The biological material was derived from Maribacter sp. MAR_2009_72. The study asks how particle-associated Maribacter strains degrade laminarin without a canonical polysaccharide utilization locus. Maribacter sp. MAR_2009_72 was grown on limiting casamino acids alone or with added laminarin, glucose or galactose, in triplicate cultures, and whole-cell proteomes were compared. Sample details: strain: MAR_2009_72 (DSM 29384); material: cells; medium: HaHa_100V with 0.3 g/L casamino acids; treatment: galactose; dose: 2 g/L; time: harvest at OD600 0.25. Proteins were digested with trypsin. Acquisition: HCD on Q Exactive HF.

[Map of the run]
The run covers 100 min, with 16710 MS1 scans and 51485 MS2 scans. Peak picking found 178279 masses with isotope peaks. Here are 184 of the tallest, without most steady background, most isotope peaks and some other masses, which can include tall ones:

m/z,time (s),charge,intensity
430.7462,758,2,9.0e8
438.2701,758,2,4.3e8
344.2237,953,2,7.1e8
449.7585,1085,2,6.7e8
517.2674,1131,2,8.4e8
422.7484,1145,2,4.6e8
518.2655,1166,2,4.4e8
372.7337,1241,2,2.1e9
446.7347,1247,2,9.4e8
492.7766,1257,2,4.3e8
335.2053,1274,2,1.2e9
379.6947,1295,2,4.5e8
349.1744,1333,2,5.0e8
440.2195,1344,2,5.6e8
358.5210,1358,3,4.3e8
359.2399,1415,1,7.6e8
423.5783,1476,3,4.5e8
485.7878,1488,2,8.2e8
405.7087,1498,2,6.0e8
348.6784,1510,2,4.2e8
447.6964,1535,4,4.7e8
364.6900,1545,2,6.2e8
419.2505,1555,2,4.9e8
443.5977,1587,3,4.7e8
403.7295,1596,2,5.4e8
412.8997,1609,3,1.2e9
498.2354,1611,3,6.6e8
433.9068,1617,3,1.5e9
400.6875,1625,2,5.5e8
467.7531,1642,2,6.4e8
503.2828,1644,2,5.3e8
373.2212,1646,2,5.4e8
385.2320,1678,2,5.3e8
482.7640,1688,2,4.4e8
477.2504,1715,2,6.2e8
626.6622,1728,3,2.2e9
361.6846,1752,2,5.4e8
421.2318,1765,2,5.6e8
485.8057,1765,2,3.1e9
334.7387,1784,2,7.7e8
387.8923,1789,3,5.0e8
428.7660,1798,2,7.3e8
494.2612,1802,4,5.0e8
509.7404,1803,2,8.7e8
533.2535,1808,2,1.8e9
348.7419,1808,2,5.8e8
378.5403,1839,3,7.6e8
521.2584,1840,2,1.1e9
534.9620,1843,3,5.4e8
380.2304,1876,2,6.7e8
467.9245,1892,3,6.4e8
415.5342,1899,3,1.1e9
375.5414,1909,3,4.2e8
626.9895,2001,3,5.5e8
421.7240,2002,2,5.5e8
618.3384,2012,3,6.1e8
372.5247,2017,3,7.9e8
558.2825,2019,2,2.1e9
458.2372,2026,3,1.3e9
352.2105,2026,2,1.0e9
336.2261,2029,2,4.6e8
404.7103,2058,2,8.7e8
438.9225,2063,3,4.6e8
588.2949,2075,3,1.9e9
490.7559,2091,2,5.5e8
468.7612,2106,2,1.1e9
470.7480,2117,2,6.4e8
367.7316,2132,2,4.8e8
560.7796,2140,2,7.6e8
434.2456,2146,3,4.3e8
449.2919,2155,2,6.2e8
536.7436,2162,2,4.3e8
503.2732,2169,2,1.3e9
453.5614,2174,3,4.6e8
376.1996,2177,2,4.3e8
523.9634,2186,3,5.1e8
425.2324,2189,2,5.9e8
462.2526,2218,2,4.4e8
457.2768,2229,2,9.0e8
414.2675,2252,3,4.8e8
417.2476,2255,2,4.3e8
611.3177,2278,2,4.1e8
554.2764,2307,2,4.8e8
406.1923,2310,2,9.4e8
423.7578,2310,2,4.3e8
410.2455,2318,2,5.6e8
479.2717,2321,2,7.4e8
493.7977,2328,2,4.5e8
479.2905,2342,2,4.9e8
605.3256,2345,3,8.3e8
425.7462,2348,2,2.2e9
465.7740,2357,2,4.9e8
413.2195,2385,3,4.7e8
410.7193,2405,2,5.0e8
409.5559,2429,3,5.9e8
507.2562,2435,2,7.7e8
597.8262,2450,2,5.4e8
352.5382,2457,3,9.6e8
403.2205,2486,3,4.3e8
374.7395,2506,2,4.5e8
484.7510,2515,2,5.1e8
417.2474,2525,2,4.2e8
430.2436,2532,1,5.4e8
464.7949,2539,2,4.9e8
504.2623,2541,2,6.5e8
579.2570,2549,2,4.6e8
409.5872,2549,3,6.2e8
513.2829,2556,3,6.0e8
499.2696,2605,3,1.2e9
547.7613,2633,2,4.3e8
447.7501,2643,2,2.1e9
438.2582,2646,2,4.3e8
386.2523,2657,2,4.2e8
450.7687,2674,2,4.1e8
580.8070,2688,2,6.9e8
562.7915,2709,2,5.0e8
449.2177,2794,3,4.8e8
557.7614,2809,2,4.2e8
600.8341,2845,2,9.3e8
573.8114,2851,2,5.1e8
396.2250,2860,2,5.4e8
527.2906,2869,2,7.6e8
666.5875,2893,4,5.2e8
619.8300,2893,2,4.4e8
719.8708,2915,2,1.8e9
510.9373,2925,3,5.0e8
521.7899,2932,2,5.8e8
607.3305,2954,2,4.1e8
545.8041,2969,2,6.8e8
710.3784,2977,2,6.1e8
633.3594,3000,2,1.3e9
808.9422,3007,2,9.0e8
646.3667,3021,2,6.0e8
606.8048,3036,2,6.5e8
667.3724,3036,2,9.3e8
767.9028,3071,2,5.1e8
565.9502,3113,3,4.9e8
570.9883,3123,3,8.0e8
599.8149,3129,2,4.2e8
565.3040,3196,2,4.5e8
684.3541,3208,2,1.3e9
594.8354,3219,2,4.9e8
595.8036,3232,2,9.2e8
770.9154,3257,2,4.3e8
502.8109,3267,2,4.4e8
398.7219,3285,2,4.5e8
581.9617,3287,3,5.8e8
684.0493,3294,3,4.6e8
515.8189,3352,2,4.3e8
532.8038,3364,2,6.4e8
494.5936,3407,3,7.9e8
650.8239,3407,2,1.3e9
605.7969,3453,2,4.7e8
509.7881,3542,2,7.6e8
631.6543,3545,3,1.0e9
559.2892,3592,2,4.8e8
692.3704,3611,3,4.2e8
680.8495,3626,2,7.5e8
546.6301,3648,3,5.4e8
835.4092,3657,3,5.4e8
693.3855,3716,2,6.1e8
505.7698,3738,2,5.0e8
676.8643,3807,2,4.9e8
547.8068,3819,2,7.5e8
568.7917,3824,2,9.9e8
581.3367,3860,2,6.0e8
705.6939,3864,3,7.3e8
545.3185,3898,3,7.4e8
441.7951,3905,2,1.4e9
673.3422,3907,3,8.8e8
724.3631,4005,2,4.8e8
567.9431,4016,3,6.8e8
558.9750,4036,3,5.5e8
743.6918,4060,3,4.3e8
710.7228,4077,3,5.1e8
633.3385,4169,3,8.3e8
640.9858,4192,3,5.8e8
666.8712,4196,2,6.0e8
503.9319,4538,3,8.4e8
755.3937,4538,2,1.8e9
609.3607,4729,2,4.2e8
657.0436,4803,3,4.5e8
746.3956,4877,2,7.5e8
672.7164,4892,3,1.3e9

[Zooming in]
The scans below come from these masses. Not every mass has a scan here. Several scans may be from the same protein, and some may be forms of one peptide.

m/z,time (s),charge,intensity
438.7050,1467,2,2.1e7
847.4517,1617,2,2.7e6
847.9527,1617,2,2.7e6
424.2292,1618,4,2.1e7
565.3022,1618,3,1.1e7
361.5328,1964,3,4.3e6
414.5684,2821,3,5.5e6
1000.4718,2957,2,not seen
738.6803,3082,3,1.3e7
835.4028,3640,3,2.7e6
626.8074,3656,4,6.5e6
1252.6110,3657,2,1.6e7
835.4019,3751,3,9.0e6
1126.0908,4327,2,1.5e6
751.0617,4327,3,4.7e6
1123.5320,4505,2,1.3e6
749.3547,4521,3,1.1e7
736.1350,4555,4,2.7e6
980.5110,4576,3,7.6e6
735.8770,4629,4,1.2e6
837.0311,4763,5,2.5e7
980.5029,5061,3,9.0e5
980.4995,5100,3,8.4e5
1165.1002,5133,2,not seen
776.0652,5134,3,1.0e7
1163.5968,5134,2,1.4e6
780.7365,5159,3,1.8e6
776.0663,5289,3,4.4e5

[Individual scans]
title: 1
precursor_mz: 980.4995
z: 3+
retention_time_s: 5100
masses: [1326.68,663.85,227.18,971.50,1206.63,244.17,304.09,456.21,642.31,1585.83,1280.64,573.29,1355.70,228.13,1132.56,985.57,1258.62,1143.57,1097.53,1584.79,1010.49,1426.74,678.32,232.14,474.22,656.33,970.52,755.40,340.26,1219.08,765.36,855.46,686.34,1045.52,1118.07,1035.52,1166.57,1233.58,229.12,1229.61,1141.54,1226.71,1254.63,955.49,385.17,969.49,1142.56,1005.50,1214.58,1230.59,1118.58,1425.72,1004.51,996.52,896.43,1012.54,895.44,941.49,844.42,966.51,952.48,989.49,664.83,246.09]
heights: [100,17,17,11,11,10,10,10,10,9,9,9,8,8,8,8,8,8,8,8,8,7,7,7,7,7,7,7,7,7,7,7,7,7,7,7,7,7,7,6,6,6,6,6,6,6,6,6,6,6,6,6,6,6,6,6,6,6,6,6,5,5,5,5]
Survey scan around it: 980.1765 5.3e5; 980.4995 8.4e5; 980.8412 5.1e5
Rank 1: ETTAAVSIVAAEDLAAVPSGNIEQQLQGR with an M+1 precursor
Match probability: 45%
Marked peaks: 232.14 (y2); 385.17 (b4-H2O); 456.21 (b5-H2O); 474.22 (b5); 573.29 (b6); 642.31 (b7-H2O); 663.85 (y12^2); 755.40 (b8-H2O); 989.49 (y19-H2O^2); 1143.57 (b12); 1229.61 (y11); 1258.62 (b13); 1326.68 (y12); 1425.72 (y13)

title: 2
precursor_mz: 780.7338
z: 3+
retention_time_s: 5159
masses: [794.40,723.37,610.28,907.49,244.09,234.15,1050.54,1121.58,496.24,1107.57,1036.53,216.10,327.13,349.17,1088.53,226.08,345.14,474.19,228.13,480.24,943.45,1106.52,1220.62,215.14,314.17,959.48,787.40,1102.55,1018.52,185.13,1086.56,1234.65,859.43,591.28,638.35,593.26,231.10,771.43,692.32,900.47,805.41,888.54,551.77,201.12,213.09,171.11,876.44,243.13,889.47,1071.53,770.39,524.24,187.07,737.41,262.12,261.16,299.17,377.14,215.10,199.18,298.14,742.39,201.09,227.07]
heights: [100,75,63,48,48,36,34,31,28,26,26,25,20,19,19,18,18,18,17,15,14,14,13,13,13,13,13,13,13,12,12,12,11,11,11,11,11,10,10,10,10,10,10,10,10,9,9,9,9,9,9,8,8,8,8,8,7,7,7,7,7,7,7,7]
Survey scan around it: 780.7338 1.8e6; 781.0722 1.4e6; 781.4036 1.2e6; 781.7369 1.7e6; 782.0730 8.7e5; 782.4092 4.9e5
Rank 1: NETFVTLATELAE(+14.02)LAINFDSK
Match probability: 40%
Other contenders: NETFVTLATE(+14.02)LAELAINFDSK [40%]
The peaks do not settle the modification site.
Marked peaks for the leading candidate: 185.13 (int. LA); 201.12 (int. VT); 213.09 (int. ET-H2O); 215.10 (int. AE(+14.02)); 215.14 (int. TL); 216.10 (a2); 226.08 (b2-H2O); 227.07 (b2-NH3); 228.13 (int. IN); 231.10 (int. ET); 234.15 (y2); 243.13 (int. EL); 244.09 (b2); 262.12 (int. NF); 299.17 (int. AIN); 314.17 (int. ELA); 327.13 (b3-H2O); 345.14 (b3); 349.17 (y3); 377.14 (int. NFD); 474.19 (b4-H2O); 496.24 (y4); 591.28 (b5); 593.26 (y5-NH3); 610.28 (y5); 692.32 (b6); 723.37 (y6); 787.40 (b7-H2O); 794.40 (y7); 805.41 (b7); 859.43 (b8-NH3); 876.44 (b8); 889.47 (y8-H2O); 907.49 (y8); 959.48 (b9-H2O); 1050.54 (y9); 1088.53 (b10-H2O); 1121.58 (y10)

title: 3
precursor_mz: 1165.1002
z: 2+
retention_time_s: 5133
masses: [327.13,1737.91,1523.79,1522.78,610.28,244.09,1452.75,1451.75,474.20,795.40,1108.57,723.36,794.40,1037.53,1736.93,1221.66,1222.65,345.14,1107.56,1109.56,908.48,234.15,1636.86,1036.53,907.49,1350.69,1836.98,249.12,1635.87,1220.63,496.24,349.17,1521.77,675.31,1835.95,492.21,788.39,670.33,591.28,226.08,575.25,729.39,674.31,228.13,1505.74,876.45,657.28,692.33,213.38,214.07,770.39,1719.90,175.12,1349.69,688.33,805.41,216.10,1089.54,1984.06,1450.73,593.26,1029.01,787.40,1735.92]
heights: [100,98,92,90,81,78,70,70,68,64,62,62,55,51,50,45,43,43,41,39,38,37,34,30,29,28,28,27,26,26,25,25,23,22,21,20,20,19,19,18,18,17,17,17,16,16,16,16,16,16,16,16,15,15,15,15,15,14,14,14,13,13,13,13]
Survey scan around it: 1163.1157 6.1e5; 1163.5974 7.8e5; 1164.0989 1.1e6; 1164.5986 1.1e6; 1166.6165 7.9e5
Rank 1: NETFVTLATELAELAINFDSK with an M+3 precursor
Match probability: 99%
Marked peaks: 216.10 (a2); 226.08 (b2-H2O); 228.13 (int. IN); 234.15 (y2); 244.09 (b2); 249.12 (int. TF); 327.13 (b3-H2O); 345.14 (b3); 349.17 (y3); 474.20 (b4-H2O); 492.21 (b4); 496.24 (y4); 591.28 (b5); 593.26 (y5-NH3); 610.28 (y5); 674.31 (b6-H2O); 675.31 (b6-NH3); 692.33 (b6); 723.36 (y6); 787.40 (b7-H2O); 788.39 (b7-NH3); 794.40 (y7); 795.40 (y7 isotope); 805.41 (b7); 876.45 (b8); 907.49 (y8); 908.48 (y8 isotope); 1036.53 (y9); 1037.53 (y9 isotope); 1107.56 (y10); 1108.57 (y10 isotope); 1220.63 (y11); 1349.69 (y12); 1350.69 (y12 isotope); 1450.73 (y13); 1521.77 (y14); 1522.78 (y14 isotope); 1523.79 (y14 2nd isotope); 1735.92 (y16); 1736.93 (y16 isotope)

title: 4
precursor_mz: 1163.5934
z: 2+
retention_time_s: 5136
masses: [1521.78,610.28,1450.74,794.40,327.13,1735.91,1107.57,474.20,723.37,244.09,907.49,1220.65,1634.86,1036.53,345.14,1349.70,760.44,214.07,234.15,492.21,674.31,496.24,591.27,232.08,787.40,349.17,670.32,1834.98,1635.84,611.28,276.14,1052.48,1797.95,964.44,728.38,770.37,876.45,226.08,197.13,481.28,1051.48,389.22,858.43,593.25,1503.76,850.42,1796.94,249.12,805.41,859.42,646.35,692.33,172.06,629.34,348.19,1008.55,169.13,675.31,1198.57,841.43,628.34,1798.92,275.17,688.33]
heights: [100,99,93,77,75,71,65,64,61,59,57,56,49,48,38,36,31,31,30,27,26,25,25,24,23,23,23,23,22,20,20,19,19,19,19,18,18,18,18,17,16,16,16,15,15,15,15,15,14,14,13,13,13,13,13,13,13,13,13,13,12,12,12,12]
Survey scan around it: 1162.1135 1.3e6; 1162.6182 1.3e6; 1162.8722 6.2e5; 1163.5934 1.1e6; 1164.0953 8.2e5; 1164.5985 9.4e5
Rank 1: NETFVTLATELAELAINFDSK
Match probability: 99%
Marked peaks: 226.08 (b2-H2O); 234.15 (y2); 244.09 (b2); 249.12 (int. TF); 327.13 (b3-H2O); 345.14 (b3); 348.19 (int. TFV); 349.17 (y3); 474.20 (b4-H2O); 492.21 (b4); 496.24 (y4); 591.27 (b5); 593.25 (y5-NH3); 610.28 (y5); 674.31 (b6-H2O); 675.31 (b6-NH3); 692.33 (b6); 723.37 (y6); 787.40 (b7-H2O); 794.40 (y7); 805.41 (b7); 858.43 (b8-H2O); 859.42 (b8-NH3); 876.45 (b8); 907.49 (y8); 1036.53 (y9); 1107.57 (y10); 1220.65 (y11); 1349.70 (y12); 1450.74 (y13); 1503.76 (y14-H2O); 1521.78 (y14); 1634.86 (y15); 1735.91 (y16); 1834.98 (y17)

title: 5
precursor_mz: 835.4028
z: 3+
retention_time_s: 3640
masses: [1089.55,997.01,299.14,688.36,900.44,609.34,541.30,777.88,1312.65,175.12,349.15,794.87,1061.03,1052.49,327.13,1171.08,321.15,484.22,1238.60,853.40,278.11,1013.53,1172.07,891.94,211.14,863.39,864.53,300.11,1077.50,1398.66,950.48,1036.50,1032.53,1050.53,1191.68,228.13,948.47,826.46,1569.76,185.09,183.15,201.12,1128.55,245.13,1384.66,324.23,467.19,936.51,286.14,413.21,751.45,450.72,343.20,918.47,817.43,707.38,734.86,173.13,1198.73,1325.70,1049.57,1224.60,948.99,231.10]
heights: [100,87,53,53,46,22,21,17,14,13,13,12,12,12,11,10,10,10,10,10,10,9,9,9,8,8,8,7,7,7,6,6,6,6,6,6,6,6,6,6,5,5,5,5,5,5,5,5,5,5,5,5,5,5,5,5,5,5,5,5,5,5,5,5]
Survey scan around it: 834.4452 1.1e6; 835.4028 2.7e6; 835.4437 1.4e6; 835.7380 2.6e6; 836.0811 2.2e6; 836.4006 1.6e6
Rank 1: YYGGAPLIDRPYGLDEDYSIAR
Match probability: 90%
Marked peaks: 173.13 (int. SI-CO); 175.12 (y1); 183.15 (int. PL-CO); 201.12 (int. SI); 211.14 (int. PL); 278.11 (int. YGG); 286.14 (int. GLD); 299.14 (a2); 324.23 (int. PLI); 327.13 (b2); 349.15 (int. YGGA); 609.34 (y5); 777.88 (y13^2); 817.43 (b8-H2O); 853.40 (y7); 891.94 (y15^2); 948.47 (y16^2); 997.01 (y17^2); 1032.53 (y18^2); 1061.03 (y19^2); 1089.55 (y20^2); 1171.08 (y21^2); 1398.66 (y12)

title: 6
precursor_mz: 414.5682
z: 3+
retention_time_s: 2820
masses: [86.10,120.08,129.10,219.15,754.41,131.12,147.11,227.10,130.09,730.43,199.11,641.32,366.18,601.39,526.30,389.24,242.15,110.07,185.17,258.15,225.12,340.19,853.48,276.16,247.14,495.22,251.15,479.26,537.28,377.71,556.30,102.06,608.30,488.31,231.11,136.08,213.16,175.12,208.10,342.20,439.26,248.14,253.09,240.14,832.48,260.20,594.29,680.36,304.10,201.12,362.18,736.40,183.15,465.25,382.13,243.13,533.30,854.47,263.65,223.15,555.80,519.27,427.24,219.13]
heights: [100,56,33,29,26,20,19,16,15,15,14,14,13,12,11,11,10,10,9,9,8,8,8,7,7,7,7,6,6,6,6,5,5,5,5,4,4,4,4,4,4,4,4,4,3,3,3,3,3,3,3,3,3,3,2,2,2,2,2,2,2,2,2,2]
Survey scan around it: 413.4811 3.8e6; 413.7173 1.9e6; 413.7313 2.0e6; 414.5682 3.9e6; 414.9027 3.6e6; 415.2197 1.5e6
Rank 1: LQFVIDHLEK
Match probability: 99%
Marked peaks: 86.10 (imm. L/I); 102.06 (imm. E); 110.07 (imm. H); 120.08 (imm. F); 129.10 (y1-H2O); 130.09 (y1-NH3); 147.11 (y1); 185.17 (int. VI-CO); 213.16 (int. VI); 219.15 (int. FV-CO); 223.15 (int. HL-CO); 225.12 (b2-NH3); 242.15 (b2); 243.13 (int. LE); 247.14 (int. FV); 251.15 (int. HL); 253.09 (int. DH); 258.15 (y2-H2O); 263.65 (y4^2); 276.16 (y2); 366.18 (int. IDH); 377.71 (y6^2); 389.24 (y3); 427.24 (y7^2); 465.25 (int. VIDH); 479.26 (int. IDHL); 495.22 (int. DHLE); 526.30 (y4); 555.80 (y9-H2O^2); 641.32 (y5); 736.40 (y6-H2O); 754.41 (y6); 853.48 (y7)

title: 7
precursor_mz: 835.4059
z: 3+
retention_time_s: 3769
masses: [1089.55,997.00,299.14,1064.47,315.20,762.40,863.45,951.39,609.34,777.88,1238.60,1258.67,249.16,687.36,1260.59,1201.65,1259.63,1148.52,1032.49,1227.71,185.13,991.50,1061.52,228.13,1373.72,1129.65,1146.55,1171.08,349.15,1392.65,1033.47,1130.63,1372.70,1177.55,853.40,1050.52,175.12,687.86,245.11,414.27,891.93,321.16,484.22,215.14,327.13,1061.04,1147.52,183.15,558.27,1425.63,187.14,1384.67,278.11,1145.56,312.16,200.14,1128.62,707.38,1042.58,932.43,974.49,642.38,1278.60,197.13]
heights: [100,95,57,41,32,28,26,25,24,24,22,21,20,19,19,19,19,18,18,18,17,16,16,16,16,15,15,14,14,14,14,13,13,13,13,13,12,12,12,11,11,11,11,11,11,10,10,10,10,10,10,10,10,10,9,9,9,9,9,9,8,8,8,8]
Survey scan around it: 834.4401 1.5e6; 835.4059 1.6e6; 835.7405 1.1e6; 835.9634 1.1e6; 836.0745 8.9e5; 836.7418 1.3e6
The same precursor as scan 5, but 2 min later. Shared peaks include that scan's y5, y7, y13^2, y15^2, y17^2, y19^2, y20^2 and y21^2.
Rank 1: YYGGAPLIDRPYGLDEDYSIAR
Match probability: 90%
Marked peaks: 175.12 (y1); 278.11 (int. YGG); 299.14 (a2); 327.13 (b2); 349.15 (int. YGGA); 609.34 (y5); 777.88 (y13^2); 853.40 (y7); 891.93 (y15^2); 997.00 (y17^2); 1061.04 (y19^2); 1089.55 (y20^2); 1171.08 (y21^2)
Likely interfering peptide: ALLNGPIQTPEFLEK/2 at m/z 835.46, with 185.13 (b2); 762.40 (y6); 863.45 (y7); 1201.65 (y10); 1258.67 (y11)

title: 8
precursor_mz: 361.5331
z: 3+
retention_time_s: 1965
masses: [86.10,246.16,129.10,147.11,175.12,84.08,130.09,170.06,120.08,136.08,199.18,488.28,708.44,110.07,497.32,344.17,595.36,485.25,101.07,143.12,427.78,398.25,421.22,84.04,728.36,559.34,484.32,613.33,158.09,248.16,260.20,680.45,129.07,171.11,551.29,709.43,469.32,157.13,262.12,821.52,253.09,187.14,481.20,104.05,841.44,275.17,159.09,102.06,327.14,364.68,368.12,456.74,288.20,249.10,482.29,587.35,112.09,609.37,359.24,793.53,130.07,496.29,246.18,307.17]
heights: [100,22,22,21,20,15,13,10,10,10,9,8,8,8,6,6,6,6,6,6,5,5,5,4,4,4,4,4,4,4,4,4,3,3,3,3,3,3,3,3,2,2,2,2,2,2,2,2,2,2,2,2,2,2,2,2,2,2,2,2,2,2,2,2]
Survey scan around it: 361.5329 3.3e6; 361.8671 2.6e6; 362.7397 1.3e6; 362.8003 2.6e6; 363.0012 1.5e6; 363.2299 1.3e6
Rank 1: LGALDHDLTK
Match probability: 99%
From: Protocatechuate 3,4-dioxygenase subunit beta (pcaH, A0A223V8D6, Maribacter cobaltidurans)
Marked peaks: 84.08 (imm. K-NH3); 86.10 (imm. L/I); 101.07 (int. GA-CO); 110.07 (imm. H); 129.07 (int. GA); 129.10 (y1-H2O); 130.09 (y1-NH3); 143.12 (a2); 147.11 (y1); 171.11 (b2); 248.16 (y2); 253.09 (int. DH); 307.17 (y5^2); 364.68 (y6^2); 368.12 (int. DHD); 421.22 (y7^2); 456.74 (y8^2); 481.20 (int. LDHD); 485.25 (y9^2); 613.33 (y5); 728.36 (y6); 841.44 (y7)
Likely interfering peptide: RLQVVEAIR/3 at m/z 361.89, with 175.12 (y1); 288.20 (y2); 359.24 (y3); 398.25 (b3); 488.28 (y4); 497.32 (b4); 587.35 (y5)

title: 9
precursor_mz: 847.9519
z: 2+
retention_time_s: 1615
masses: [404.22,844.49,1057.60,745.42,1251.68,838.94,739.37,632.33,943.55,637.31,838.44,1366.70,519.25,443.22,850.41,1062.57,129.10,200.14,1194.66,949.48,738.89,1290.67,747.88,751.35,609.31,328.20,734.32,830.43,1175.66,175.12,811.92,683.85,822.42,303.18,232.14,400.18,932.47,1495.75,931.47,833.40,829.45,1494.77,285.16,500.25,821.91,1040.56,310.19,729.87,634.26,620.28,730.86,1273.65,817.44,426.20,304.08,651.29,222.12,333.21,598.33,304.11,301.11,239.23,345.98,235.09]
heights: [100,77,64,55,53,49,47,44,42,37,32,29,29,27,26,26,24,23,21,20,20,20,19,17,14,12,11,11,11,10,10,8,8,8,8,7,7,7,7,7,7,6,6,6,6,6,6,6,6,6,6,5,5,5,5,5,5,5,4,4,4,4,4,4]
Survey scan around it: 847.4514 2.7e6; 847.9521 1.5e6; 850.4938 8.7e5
Rank 1: AKQDGHNVVIIDTAGR with an M+1 precursor
Match probability: 99%
Marked peaks: 175.12 (y1); 200.14 (b2); 232.14 (y2); 301.11 (int. QDG); 303.18 (y3); 310.19 (b3-H2O); 328.20 (b3); 404.22 (y4); 426.20 (b4-NH3); 443.22 (b4); 500.25 (b5); 519.25 (y5); 609.31 (a6); 620.28 (b6-NH3); 632.33 (y6); 637.31 (b6); 683.85 (y13^2); 734.32 (b7-NH3); 738.89 (y14-H2O^2); 739.37 (y14-NH3^2); 745.42 (y7); 747.88 (y14^2); 751.35 (b7); 811.92 (y15^2); 822.42 (a8); 833.40 (b8-NH3); 838.44 (precursor-H2O^2); 838.94 (precursor-NH3^2); 844.49 (y8); 850.41 (b8); 931.47 (b9-H2O); 932.47 (b9-NH3); 943.55 (y9); 949.48 (b9); 1040.56 (y10-NH3); 1057.60 (y10); 1062.57 (b10); 1175.66 (b11); 1194.66 (y11); 1251.68 (y12); 1273.65 (b12-NH3); 1290.67 (b12); 1366.70 (y13); 1494.77 (y14)

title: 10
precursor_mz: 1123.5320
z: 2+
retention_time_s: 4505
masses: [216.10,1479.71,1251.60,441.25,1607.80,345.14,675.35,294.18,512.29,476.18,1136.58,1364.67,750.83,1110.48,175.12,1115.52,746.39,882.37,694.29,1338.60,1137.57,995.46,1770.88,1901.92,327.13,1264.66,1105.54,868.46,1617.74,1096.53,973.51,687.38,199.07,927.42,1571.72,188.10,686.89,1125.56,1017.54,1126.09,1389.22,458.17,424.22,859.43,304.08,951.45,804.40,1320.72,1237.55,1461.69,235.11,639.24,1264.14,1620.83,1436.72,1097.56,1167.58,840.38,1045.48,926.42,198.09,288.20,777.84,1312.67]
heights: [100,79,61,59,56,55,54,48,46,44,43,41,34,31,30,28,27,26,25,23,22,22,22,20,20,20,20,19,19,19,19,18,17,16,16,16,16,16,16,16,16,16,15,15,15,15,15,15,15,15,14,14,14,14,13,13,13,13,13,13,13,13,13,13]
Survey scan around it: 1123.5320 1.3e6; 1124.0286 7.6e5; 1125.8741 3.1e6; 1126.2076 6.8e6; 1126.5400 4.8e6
Rank 1: NTEMYKDIDYNLAYAFFK
Match probability: 99%
Marked peaks: 188.10 (a2); 198.09 (b2-H2O); 199.07 (b2-NH3); 216.10 (b2); 235.11 (int. AY); 294.18 (y2); 327.13 (b3-H2O); 345.14 (b3); 424.22 (y3-NH3); 441.25 (y3); 458.17 (b4-H2O); 476.18 (b4); 512.29 (y4); 639.24 (b5); 675.35 (y5); 694.29 (b11^2); 746.39 (y6); 750.83 (b12^2); 777.84 (b13-NH3^2); 804.40 (y13^2); 882.37 (b7); 951.45 (y15^2); 973.51 (y8); 995.46 (b8); 1110.48 (b9); 1136.58 (y9); 1251.60 (y10); 1364.67 (y11); 1461.69 (y12-H2O); 1479.71 (y12); 1571.72 (b13); 1607.80 (y13); 1770.88 (y14); 1901.92 (y15)

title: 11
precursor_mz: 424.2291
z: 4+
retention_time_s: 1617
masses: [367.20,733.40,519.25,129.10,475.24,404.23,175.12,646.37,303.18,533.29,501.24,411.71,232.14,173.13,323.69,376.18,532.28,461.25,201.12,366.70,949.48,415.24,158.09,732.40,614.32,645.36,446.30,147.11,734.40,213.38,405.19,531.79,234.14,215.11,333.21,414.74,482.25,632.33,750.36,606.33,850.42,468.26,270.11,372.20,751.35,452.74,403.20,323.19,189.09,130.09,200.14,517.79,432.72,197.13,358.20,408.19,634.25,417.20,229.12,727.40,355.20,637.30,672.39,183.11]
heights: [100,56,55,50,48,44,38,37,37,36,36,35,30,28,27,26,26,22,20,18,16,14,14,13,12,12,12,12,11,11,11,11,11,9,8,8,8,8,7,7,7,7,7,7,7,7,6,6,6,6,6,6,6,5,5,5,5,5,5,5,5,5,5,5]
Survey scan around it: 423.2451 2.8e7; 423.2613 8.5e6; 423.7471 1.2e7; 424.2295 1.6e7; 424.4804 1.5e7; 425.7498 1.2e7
Rank 1: AKQDGHNVVIIDTAGR
Match probability: 99%
Marked peaks: 158.09 (y1-NH3); 175.12 (y1); 183.11 (b2-NH3); 200.14 (b2); 215.11 (y2-NH3); 232.14 (y2); 303.18 (y3); 376.18 (b7^2); 408.19 (int. GHNV); 417.20 (b8-NH3^2); 475.24 (b9^2); 501.24 (y5-H2O); 519.25 (y5); 531.79 (b10^2); 614.32 (y6-H2O); 632.33 (y6); 637.30 (b6); 751.35 (b7); 850.42 (b8); 949.48 (b9)

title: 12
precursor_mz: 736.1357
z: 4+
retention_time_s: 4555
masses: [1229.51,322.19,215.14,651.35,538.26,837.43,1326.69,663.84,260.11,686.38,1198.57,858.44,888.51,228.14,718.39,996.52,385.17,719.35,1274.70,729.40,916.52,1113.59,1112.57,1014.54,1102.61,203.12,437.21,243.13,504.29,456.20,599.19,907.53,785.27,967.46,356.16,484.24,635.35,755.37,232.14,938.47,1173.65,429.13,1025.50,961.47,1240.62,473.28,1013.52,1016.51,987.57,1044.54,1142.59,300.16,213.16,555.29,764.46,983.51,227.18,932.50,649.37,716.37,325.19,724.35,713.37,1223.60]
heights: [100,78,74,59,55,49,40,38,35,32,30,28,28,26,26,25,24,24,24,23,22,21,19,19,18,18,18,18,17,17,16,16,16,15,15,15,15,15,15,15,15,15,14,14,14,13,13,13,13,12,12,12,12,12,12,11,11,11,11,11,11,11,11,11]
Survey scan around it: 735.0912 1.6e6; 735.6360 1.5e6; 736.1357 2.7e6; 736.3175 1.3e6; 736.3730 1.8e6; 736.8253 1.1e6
Rank 1: ETTAAVSIVAAEDLAAVPSGNIEQQLQGR with an M+3 precursor
Match probability: 90%
Marked peaks: 232.14 (y2); 300.16 (int. DLA); 356.16 (int. PSGN); 385.17 (b4-H2O); 456.20 (b5-H2O); 473.28 (y4); 663.84 (y12^2); 713.37 (y13^2); 729.40 (y6); 858.44 (y7); 1014.54 (b11); 1025.50 (y20-NH3^2); 1142.59 (y10); 1240.62 (b13-H2O); 1326.69 (y12)

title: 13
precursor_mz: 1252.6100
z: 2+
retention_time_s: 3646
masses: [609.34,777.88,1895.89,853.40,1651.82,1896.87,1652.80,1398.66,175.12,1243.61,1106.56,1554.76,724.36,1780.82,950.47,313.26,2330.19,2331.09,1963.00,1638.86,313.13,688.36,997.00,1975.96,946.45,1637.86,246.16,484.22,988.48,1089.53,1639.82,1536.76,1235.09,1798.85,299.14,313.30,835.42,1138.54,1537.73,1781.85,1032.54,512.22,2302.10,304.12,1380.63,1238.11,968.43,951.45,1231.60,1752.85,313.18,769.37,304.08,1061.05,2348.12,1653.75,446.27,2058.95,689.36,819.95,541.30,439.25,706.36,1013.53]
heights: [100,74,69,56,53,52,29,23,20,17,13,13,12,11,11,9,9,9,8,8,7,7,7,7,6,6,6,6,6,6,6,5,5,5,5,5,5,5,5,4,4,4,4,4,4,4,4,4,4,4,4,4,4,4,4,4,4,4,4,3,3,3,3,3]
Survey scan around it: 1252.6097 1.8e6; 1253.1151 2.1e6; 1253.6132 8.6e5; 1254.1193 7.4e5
Same neutral mass as scan 7, in a different charge state, but 2 min earlier. The peaks in common include that scan's y1, y5, y7, y13^2, y17^2, y19^2 and y20^2.
Rank 1: YYGGAPLIDRPYGLDEDYSIAR
Match probability: 99%
Marked peaks: 175.12 (y1); 246.16 (y2); 299.14 (a2); 439.25 (int. PLID); 446.27 (y4); 484.22 (a5); 512.22 (b5); 609.34 (y5); 706.36 (y6-H2O); 724.36 (y6); 769.37 (y13-NH3^2); 777.88 (y13^2); 853.40 (y7); 950.47 (b9); 968.43 (y8); 988.48 (y17-NH3^2); 997.00 (y17^2); 1032.54 (y18^2); 1061.05 (y19^2); 1089.53 (y20^2); 1106.56 (b10); 1138.54 (y10); 1243.61 (precursor-H2O^2); 1380.63 (y12-H2O); 1398.66 (y12); 1537.73 (y13-NH3); 1554.76 (y13); 1651.82 (b15); 1895.89 (b17); 1975.96 (y17-NH3); 2058.95 (b18)

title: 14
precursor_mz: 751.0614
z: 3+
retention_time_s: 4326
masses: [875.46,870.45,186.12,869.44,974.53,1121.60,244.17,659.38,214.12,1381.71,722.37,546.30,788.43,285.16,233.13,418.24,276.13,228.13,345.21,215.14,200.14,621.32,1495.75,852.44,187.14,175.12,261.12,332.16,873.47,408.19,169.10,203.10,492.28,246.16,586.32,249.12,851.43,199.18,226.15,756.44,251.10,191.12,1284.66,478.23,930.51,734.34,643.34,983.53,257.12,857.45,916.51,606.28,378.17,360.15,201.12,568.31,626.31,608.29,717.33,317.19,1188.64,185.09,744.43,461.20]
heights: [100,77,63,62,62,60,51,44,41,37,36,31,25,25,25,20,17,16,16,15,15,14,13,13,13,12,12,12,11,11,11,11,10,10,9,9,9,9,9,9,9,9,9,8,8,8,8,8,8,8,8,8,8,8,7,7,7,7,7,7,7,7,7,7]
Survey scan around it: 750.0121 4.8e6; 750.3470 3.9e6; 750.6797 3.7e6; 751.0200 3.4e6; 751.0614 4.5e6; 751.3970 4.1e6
Rank 1: NVASTLGINPYFVSEIQTAAR
Match probability: 99%
Marked peaks: 175.12 (y1); 186.12 (a2); 187.14 (int. TL-CO); 200.14 (int. IN-CO); 214.12 (b2); 215.14 (int. TL); 228.13 (int. IN); 233.13 (int. PY-CO); 246.16 (y2); 261.12 (int. PY); 285.16 (b3); 317.19 (y3); 408.19 (int. PYF); 418.24 (y4); 546.30 (y5); 568.31 (b6-H2O); 586.32 (b6); 626.31 (b7-NH3); 643.34 (b7); 659.38 (y6); 788.43 (y7); 857.45 (y8-H2O); 875.46 (y8); 974.53 (y9); 1121.60 (y10); 1284.66 (y11); 1381.71 (y12); 1495.75 (y13)

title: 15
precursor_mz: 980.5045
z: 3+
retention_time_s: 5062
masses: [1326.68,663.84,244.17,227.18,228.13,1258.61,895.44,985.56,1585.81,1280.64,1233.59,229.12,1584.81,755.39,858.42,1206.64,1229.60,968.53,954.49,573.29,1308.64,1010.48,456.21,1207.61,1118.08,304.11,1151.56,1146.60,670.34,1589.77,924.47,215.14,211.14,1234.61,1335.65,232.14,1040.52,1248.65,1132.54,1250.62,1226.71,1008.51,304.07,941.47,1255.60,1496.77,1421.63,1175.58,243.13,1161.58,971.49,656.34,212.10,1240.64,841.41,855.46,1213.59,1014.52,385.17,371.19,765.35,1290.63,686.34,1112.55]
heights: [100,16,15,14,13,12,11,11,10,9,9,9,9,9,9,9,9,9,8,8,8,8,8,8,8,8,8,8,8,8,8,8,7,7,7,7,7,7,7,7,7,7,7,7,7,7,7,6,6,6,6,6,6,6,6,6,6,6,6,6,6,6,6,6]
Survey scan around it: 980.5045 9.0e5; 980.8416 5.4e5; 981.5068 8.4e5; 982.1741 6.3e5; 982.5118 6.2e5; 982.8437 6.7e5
Rank 1: ETTAAVSIVAAEDLAAVPSGNIEQQLQGR with an M+1 precursor
Match probability: 60%
Marked peaks: 232.14 (y2); 371.19 (int. IEQ); 385.17 (b4-H2O); 456.21 (b5-H2O); 573.29 (b6); 663.84 (y12^2); 755.39 (b8-H2O); 841.41 (y7-NH3); 954.49 (y8-NH3); 1229.60 (y11); 1258.61 (b13); 1308.64 (y12-H2O); 1326.68 (y12); 1496.77 (y14)

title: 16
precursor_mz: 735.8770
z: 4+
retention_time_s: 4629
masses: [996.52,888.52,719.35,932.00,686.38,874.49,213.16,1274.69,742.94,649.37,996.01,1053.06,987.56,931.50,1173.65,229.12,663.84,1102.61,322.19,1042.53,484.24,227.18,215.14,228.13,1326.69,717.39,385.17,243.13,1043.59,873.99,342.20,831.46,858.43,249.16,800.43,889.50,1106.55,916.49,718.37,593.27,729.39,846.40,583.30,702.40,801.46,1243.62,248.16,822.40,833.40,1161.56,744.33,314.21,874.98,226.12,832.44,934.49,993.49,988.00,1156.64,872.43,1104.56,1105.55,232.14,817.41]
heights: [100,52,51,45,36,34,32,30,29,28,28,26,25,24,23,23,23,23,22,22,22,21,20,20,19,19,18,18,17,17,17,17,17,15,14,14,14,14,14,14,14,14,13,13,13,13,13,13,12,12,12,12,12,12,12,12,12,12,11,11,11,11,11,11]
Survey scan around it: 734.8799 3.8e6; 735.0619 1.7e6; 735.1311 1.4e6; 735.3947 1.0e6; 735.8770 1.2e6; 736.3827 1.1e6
Rank 1: ETTAAVSIVAAEDLAAVPSGNIEQQLQGR with an M+2 precursor
Match probability: 40%
Marked peaks: 232.14 (y2); 385.17 (b4-H2O); 663.84 (y12^2); 729.39 (y6); 832.44 (y16-NH3^2); 858.43 (y7); 996.52 (b11-H2O); 1326.69 (y12)

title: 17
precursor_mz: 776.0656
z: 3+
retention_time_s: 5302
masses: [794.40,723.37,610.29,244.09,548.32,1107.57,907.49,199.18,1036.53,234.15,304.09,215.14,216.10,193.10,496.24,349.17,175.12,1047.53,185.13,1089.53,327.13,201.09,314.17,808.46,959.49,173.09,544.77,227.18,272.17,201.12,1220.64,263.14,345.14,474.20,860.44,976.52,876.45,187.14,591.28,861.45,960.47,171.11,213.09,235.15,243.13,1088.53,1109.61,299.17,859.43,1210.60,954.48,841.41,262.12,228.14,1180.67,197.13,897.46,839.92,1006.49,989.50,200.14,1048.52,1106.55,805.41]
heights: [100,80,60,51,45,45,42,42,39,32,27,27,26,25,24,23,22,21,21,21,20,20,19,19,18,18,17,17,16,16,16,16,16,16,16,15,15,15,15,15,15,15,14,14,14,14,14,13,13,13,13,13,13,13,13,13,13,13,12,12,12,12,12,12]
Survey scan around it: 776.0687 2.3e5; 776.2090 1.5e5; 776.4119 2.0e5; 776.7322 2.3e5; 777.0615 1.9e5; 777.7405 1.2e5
The same neutral mass as scan 4, at another charge, but 3 min later. Shared peaks include that scan's y4, y5, y6, y7, y8, y9, y10 and y11.
Rank 1: NETFVTLATELAELAINFDSK
Match probability: 99%
Marked peaks: 173.09 (int. AT); 185.13 (int. LA); 187.14 (int. TL-CO); 197.13 (int. TL-H2O); 200.14 (int. IN-CO); 201.09 (int. AE); 201.12 (int. VT); 215.14 (int. TL); 216.10 (a2); 228.14 (int. IN); 234.15 (y2); 243.13 (int. EL); 244.09 (b2); 262.12 (int. NF); 299.17 (int. AIN); 314.17 (int. ELA); 327.13 (b3-H2O); 345.14 (b3); 349.17 (y3); 474.20 (b4-H2O); 496.24 (y4); 591.28 (b5); 610.29 (y5); 723.37 (y6); 794.40 (y7); 805.41 (b7); 859.43 (b8-NH3); 876.45 (b8); 907.49 (y8); 959.49 (b9-H2O); 960.47 (b9-NH3); 1036.53 (y9); 1088.53 (b10-H2O); 1106.55 (b10); 1107.57 (y10); 1220.64 (y11)

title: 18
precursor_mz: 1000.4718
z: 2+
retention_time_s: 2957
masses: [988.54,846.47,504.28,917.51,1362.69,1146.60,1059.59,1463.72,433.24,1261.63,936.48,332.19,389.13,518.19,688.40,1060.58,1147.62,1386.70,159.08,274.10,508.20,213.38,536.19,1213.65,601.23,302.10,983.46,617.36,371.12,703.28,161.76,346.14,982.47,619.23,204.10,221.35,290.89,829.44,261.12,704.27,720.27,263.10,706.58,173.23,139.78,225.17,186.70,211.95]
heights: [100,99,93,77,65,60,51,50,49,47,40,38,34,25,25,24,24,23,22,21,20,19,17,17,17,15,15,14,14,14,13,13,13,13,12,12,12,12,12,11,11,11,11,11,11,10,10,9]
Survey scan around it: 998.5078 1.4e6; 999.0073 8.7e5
Rank 1: SADDFTTDSAAAGTAIATGQK with an M+1 precursor
Match probability: 99%
Marked peaks: 159.08 (b2); 263.10 (int. DF); 274.10 (b3); 302.10 (int. ADD); 332.19 (y3); 371.12 (b4-H2O); 389.13 (b4); 433.24 (y4); 504.28 (y5); 508.20 (a5); 518.19 (b5-H2O); 536.19 (b5); 617.36 (y6); 619.23 (b6-H2O); 688.40 (y7); 829.44 (y9-NH3); 846.47 (y9); 917.51 (y10); 988.54 (y11); 1059.59 (y12); 1146.60 (y13); 1261.63 (y14); 1362.69 (y15); 1463.72 (y16)

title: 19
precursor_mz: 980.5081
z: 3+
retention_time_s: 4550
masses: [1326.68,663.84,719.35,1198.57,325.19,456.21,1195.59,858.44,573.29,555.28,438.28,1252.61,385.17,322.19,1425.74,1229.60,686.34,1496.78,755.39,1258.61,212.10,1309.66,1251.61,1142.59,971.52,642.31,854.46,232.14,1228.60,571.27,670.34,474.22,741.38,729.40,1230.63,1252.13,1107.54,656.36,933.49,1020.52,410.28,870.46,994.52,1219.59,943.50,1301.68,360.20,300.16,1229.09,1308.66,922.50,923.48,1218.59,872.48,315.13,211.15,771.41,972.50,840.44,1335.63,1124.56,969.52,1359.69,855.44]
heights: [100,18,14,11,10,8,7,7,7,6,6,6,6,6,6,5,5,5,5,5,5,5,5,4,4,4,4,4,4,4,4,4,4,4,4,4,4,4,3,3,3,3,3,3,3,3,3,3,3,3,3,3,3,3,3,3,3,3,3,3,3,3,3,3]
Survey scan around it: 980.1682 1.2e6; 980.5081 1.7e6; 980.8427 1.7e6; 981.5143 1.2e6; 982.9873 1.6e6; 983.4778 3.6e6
Rank 1: ETTAAVSIVAAEDLAAVPSGNIEQQLQGR with an M+1 precursor
Match probability: 99%
Marked peaks: 232.14 (y2); 360.20 (y3); 385.17 (b4-H2O); 456.21 (b5-H2O); 474.22 (b5); 555.28 (b6-H2O); 573.29 (b6); 642.31 (b7-H2O); 663.84 (y12^2); 729.40 (y6); 755.39 (b8-H2O); 840.44 (y7-H2O); 854.46 (b9-H2O); 858.44 (y7); 872.48 (b9); 943.50 (b10); 971.52 (y8); 1142.59 (y10); 1230.63 (a13); 1258.61 (b13); 1308.66 (y12-H2O); 1309.66 (y12-NH3); 1326.68 (y12); 1425.74 (y13); 1496.78 (y14)

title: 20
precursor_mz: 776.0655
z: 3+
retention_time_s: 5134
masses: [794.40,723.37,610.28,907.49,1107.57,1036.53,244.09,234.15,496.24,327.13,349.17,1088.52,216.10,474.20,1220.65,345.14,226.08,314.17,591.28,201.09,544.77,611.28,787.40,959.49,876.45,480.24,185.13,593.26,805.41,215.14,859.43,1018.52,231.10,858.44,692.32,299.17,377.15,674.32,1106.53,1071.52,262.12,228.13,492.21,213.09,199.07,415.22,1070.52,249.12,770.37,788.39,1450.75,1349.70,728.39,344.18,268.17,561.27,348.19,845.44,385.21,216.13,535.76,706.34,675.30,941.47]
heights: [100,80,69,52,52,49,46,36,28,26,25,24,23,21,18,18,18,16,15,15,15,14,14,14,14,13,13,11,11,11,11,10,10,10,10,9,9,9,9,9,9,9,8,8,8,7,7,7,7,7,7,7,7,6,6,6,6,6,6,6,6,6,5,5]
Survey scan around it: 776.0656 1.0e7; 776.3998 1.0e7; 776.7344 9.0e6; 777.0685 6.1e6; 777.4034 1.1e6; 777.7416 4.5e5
The same precursor as scan 17, but 3 min earlier. Recurring here: that scan's y4, y5, y6, y7, y8, y9, y10 and y11.
Rank 1: NETFVTLATELAELAINFDSK
Match probability: 99%
Marked peaks: 185.13 (int. LA); 201.09 (int. AE); 213.09 (int. ET-H2O); 215.14 (int. TL); 216.10 (a2); 216.13 (y2-H2O); 226.08 (b2-H2O); 228.13 (int. IN); 231.10 (int. ET); 234.15 (y2); 244.09 (b2); 249.12 (int. TF); 262.12 (int. NF); 299.17 (int. AIN); 314.17 (int. ELA); 327.13 (b3-H2O); 344.18 (int. TEL); 345.14 (b3); 348.19 (int. TFV); 349.17 (y3); 377.15 (int. NFD); 385.21 (int. AELA); 415.22 (int. LATE); 474.20 (b4-H2O); 492.21 (b4); 496.24 (y4); 591.28 (b5); 593.26 (y5-NH3); 610.28 (y5); 674.32 (b6-H2O); 675.30 (b6-NH3); 692.32 (b6); 706.34 (y6-NH3); 723.37 (y6); 787.40 (b7-H2O); 794.40 (y7); 805.41 (b7); 858.44 (b8-H2O); 859.43 (b8-NH3); 876.45 (b8); 907.49 (y8); 959.49 (b9-H2O); 1018.52 (y9-H2O); 1036.53 (y9); 1088.52 (b10-H2O); 1106.53 (b10); 1107.57 (y10); 1220.65 (y11); 1349.70 (y12); 1450.75 (y13)

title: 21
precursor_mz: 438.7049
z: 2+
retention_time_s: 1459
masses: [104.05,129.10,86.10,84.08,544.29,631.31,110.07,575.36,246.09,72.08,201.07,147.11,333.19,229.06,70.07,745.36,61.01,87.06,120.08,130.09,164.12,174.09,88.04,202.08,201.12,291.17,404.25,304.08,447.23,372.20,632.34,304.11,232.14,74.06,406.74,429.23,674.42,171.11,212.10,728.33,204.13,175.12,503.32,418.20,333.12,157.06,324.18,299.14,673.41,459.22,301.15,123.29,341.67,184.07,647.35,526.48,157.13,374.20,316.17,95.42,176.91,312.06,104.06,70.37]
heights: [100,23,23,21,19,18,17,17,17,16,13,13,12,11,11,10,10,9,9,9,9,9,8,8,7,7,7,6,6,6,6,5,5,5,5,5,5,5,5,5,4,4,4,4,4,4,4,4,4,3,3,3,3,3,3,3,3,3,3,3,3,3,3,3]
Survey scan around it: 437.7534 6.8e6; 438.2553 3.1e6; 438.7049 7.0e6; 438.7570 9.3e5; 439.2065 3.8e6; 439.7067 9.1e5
Rank 1: MNSPNWK
Match probability: 99%
Marked peaks: 70.07 (imm. P); 84.08 (imm. K-NH3); 87.06 (imm. N); 104.05 (imm. M); 129.10 (y1-H2O); 130.09 (y1-NH3); 147.11 (y1); 174.09 (int. NS-CO); 184.07 (int. NS-H2O); 202.08 (int. NS); 212.10 (int. PN); 229.06 (b2-NH3); 246.09 (b2); 299.14 (int. NSP); 316.17 (y5^2); 333.12 (b3); 333.19 (y2); 447.23 (y3); 544.29 (y4); 631.31 (y5); 728.33 (y6-NH3); 745.36 (y6)

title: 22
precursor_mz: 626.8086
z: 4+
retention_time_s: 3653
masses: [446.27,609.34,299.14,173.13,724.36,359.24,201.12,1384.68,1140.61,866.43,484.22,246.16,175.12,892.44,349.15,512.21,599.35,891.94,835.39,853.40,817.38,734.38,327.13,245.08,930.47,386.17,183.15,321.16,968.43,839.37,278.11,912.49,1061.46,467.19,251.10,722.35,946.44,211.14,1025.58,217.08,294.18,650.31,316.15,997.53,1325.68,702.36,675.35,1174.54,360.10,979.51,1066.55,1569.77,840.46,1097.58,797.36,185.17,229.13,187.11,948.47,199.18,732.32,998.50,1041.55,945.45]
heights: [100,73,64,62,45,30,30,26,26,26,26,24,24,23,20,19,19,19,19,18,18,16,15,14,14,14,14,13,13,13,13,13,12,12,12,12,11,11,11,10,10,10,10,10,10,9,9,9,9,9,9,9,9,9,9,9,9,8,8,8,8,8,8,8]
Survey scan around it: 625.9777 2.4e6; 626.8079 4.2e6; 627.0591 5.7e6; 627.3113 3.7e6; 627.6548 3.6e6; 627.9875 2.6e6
Same neutral mass as scan 13, at another charge and at about the same time. The peaks in common include that scan's b5, y1, y2, y4, y5, y6, y7 and y8.
Rank 1: YYGGAPLIDRPYGLDEDYSIAR
Match probability: 99%
Marked peaks: 173.13 (int. SI-CO); 175.12 (y1); 183.15 (int. PL-CO); 201.12 (int. SI); 211.14 (int. PL); 217.08 (int. DE-CO); 229.13 (y2-NH3); 245.08 (int. DE); 246.16 (y2); 251.10 (int. YS); 278.11 (int. YGG); 299.14 (a2); 327.13 (b2); 349.15 (int. YGGA); 359.24 (y3); 360.10 (int. DED); 446.27 (y4); 484.22 (a5); 512.21 (b5); 609.34 (y5); 722.35 (b7); 724.36 (y6); 835.39 (y14^2); 853.40 (y7); 891.94 (y15^2); 892.44 (y15^2 isotope); 948.47 (y16^2); 968.43 (y8)

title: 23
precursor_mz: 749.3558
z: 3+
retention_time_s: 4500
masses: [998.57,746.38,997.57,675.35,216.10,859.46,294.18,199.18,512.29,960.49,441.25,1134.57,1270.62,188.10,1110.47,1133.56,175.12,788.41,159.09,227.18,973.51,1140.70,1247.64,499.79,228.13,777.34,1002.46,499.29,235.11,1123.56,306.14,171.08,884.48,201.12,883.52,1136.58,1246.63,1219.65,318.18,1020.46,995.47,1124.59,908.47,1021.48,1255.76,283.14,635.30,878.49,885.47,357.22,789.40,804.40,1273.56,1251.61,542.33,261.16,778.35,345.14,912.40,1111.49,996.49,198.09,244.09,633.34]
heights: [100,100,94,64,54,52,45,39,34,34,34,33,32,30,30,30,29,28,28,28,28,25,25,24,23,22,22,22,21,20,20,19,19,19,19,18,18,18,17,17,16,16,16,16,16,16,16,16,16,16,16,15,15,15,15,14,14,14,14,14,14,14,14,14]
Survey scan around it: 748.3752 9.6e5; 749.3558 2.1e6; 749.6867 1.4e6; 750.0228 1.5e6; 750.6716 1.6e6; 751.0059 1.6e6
The same neutral mass as scan 10, in a different charge state and at about the same time. The peaks in common include scan 10's y3, y4, y5, y6, y8, y9, y10 and y13^2.
Rank 1: NTEMYKDIDYNLAYAFFK
Match probability: 99%
Marked peaks: 188.10 (a2); 198.09 (b2-H2O); 216.10 (b2); 294.18 (y2); 306.14 (int. AYA); 345.14 (b3); 357.22 (int. KDI); 441.25 (y3); 512.29 (y4); 675.35 (y5); 746.38 (y6); 777.34 (b13-H2O^2); 804.40 (y13^2); 859.46 (y7); 973.51 (y8); 995.47 (b8); 1110.47 (b9); 1136.58 (y9); 1251.61 (y10); 1273.56 (b10)

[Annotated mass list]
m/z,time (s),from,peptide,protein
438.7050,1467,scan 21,MNSPNWK,-
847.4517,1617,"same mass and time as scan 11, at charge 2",AKQDGHNVVIIDTAGR,-
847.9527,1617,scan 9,AKQDGHNVVIIDTAGR with an M+1 precursor,-
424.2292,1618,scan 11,AKQDGHNVVIIDTAGR,-
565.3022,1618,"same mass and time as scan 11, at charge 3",AKQDGHNVVIIDTAGR,-
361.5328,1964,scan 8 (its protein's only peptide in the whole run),LGALDHDLTK,pcaH (rests on one peptide)
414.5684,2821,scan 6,LQFVIDHLEK,-
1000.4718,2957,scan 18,SADDFTTDSAAAGTAIATGQK with an M+1 precursor,-
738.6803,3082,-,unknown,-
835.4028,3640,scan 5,YYGGAPLIDRPYGLDEDYSIAR,-
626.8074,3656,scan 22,YYGGAPLIDRPYGLDEDYSIAR,-
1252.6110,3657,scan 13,YYGGAPLIDRPYGLDEDYSIAR,-
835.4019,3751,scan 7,YYGGAPLIDRPYGLDEDYSIAR,-
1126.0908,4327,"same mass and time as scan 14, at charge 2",NVASTLGINPYFVSEIQTAAR,-
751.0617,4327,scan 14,NVASTLGINPYFVSEIQTAAR,-
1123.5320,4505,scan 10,NTEMYKDIDYNLAYAFFK,-
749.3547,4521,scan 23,NTEMYKDIDYNLAYAFFK,-
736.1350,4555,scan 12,ETTAAVSIVAAEDLAAVPSGNIEQQLQGR with an M+3 precursor,-
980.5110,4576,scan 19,ETTAAVSIVAAEDLAAVPSGNIEQQLQGR with an M+1 precursor,-
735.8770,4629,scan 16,ETTAAVSIVAAEDLAAVPSGNIEQQLQGR with an M+2 precursor (only a guess),-
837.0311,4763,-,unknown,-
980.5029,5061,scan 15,ETTAAVSIVAAEDLAAVPSGNIEQQLQGR with an M+1 precursor (uncertain),-
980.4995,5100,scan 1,ETTAAVSIVAAEDLAAVPSGNIEQQLQGR with an M+1 precursor (only a guess),-
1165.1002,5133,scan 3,NETFVTLATELAELAINFDSK with an M+3 precursor,-
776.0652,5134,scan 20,NETFVTLATELAELAINFDSK,-
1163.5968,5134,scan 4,NETFVTLATELAELAINFDSK,-
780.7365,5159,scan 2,NETFVTLATELAE(+14.02)LAINFDSK (only a guess),-
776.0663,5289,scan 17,NETFVTLATELAELAINFDSK,-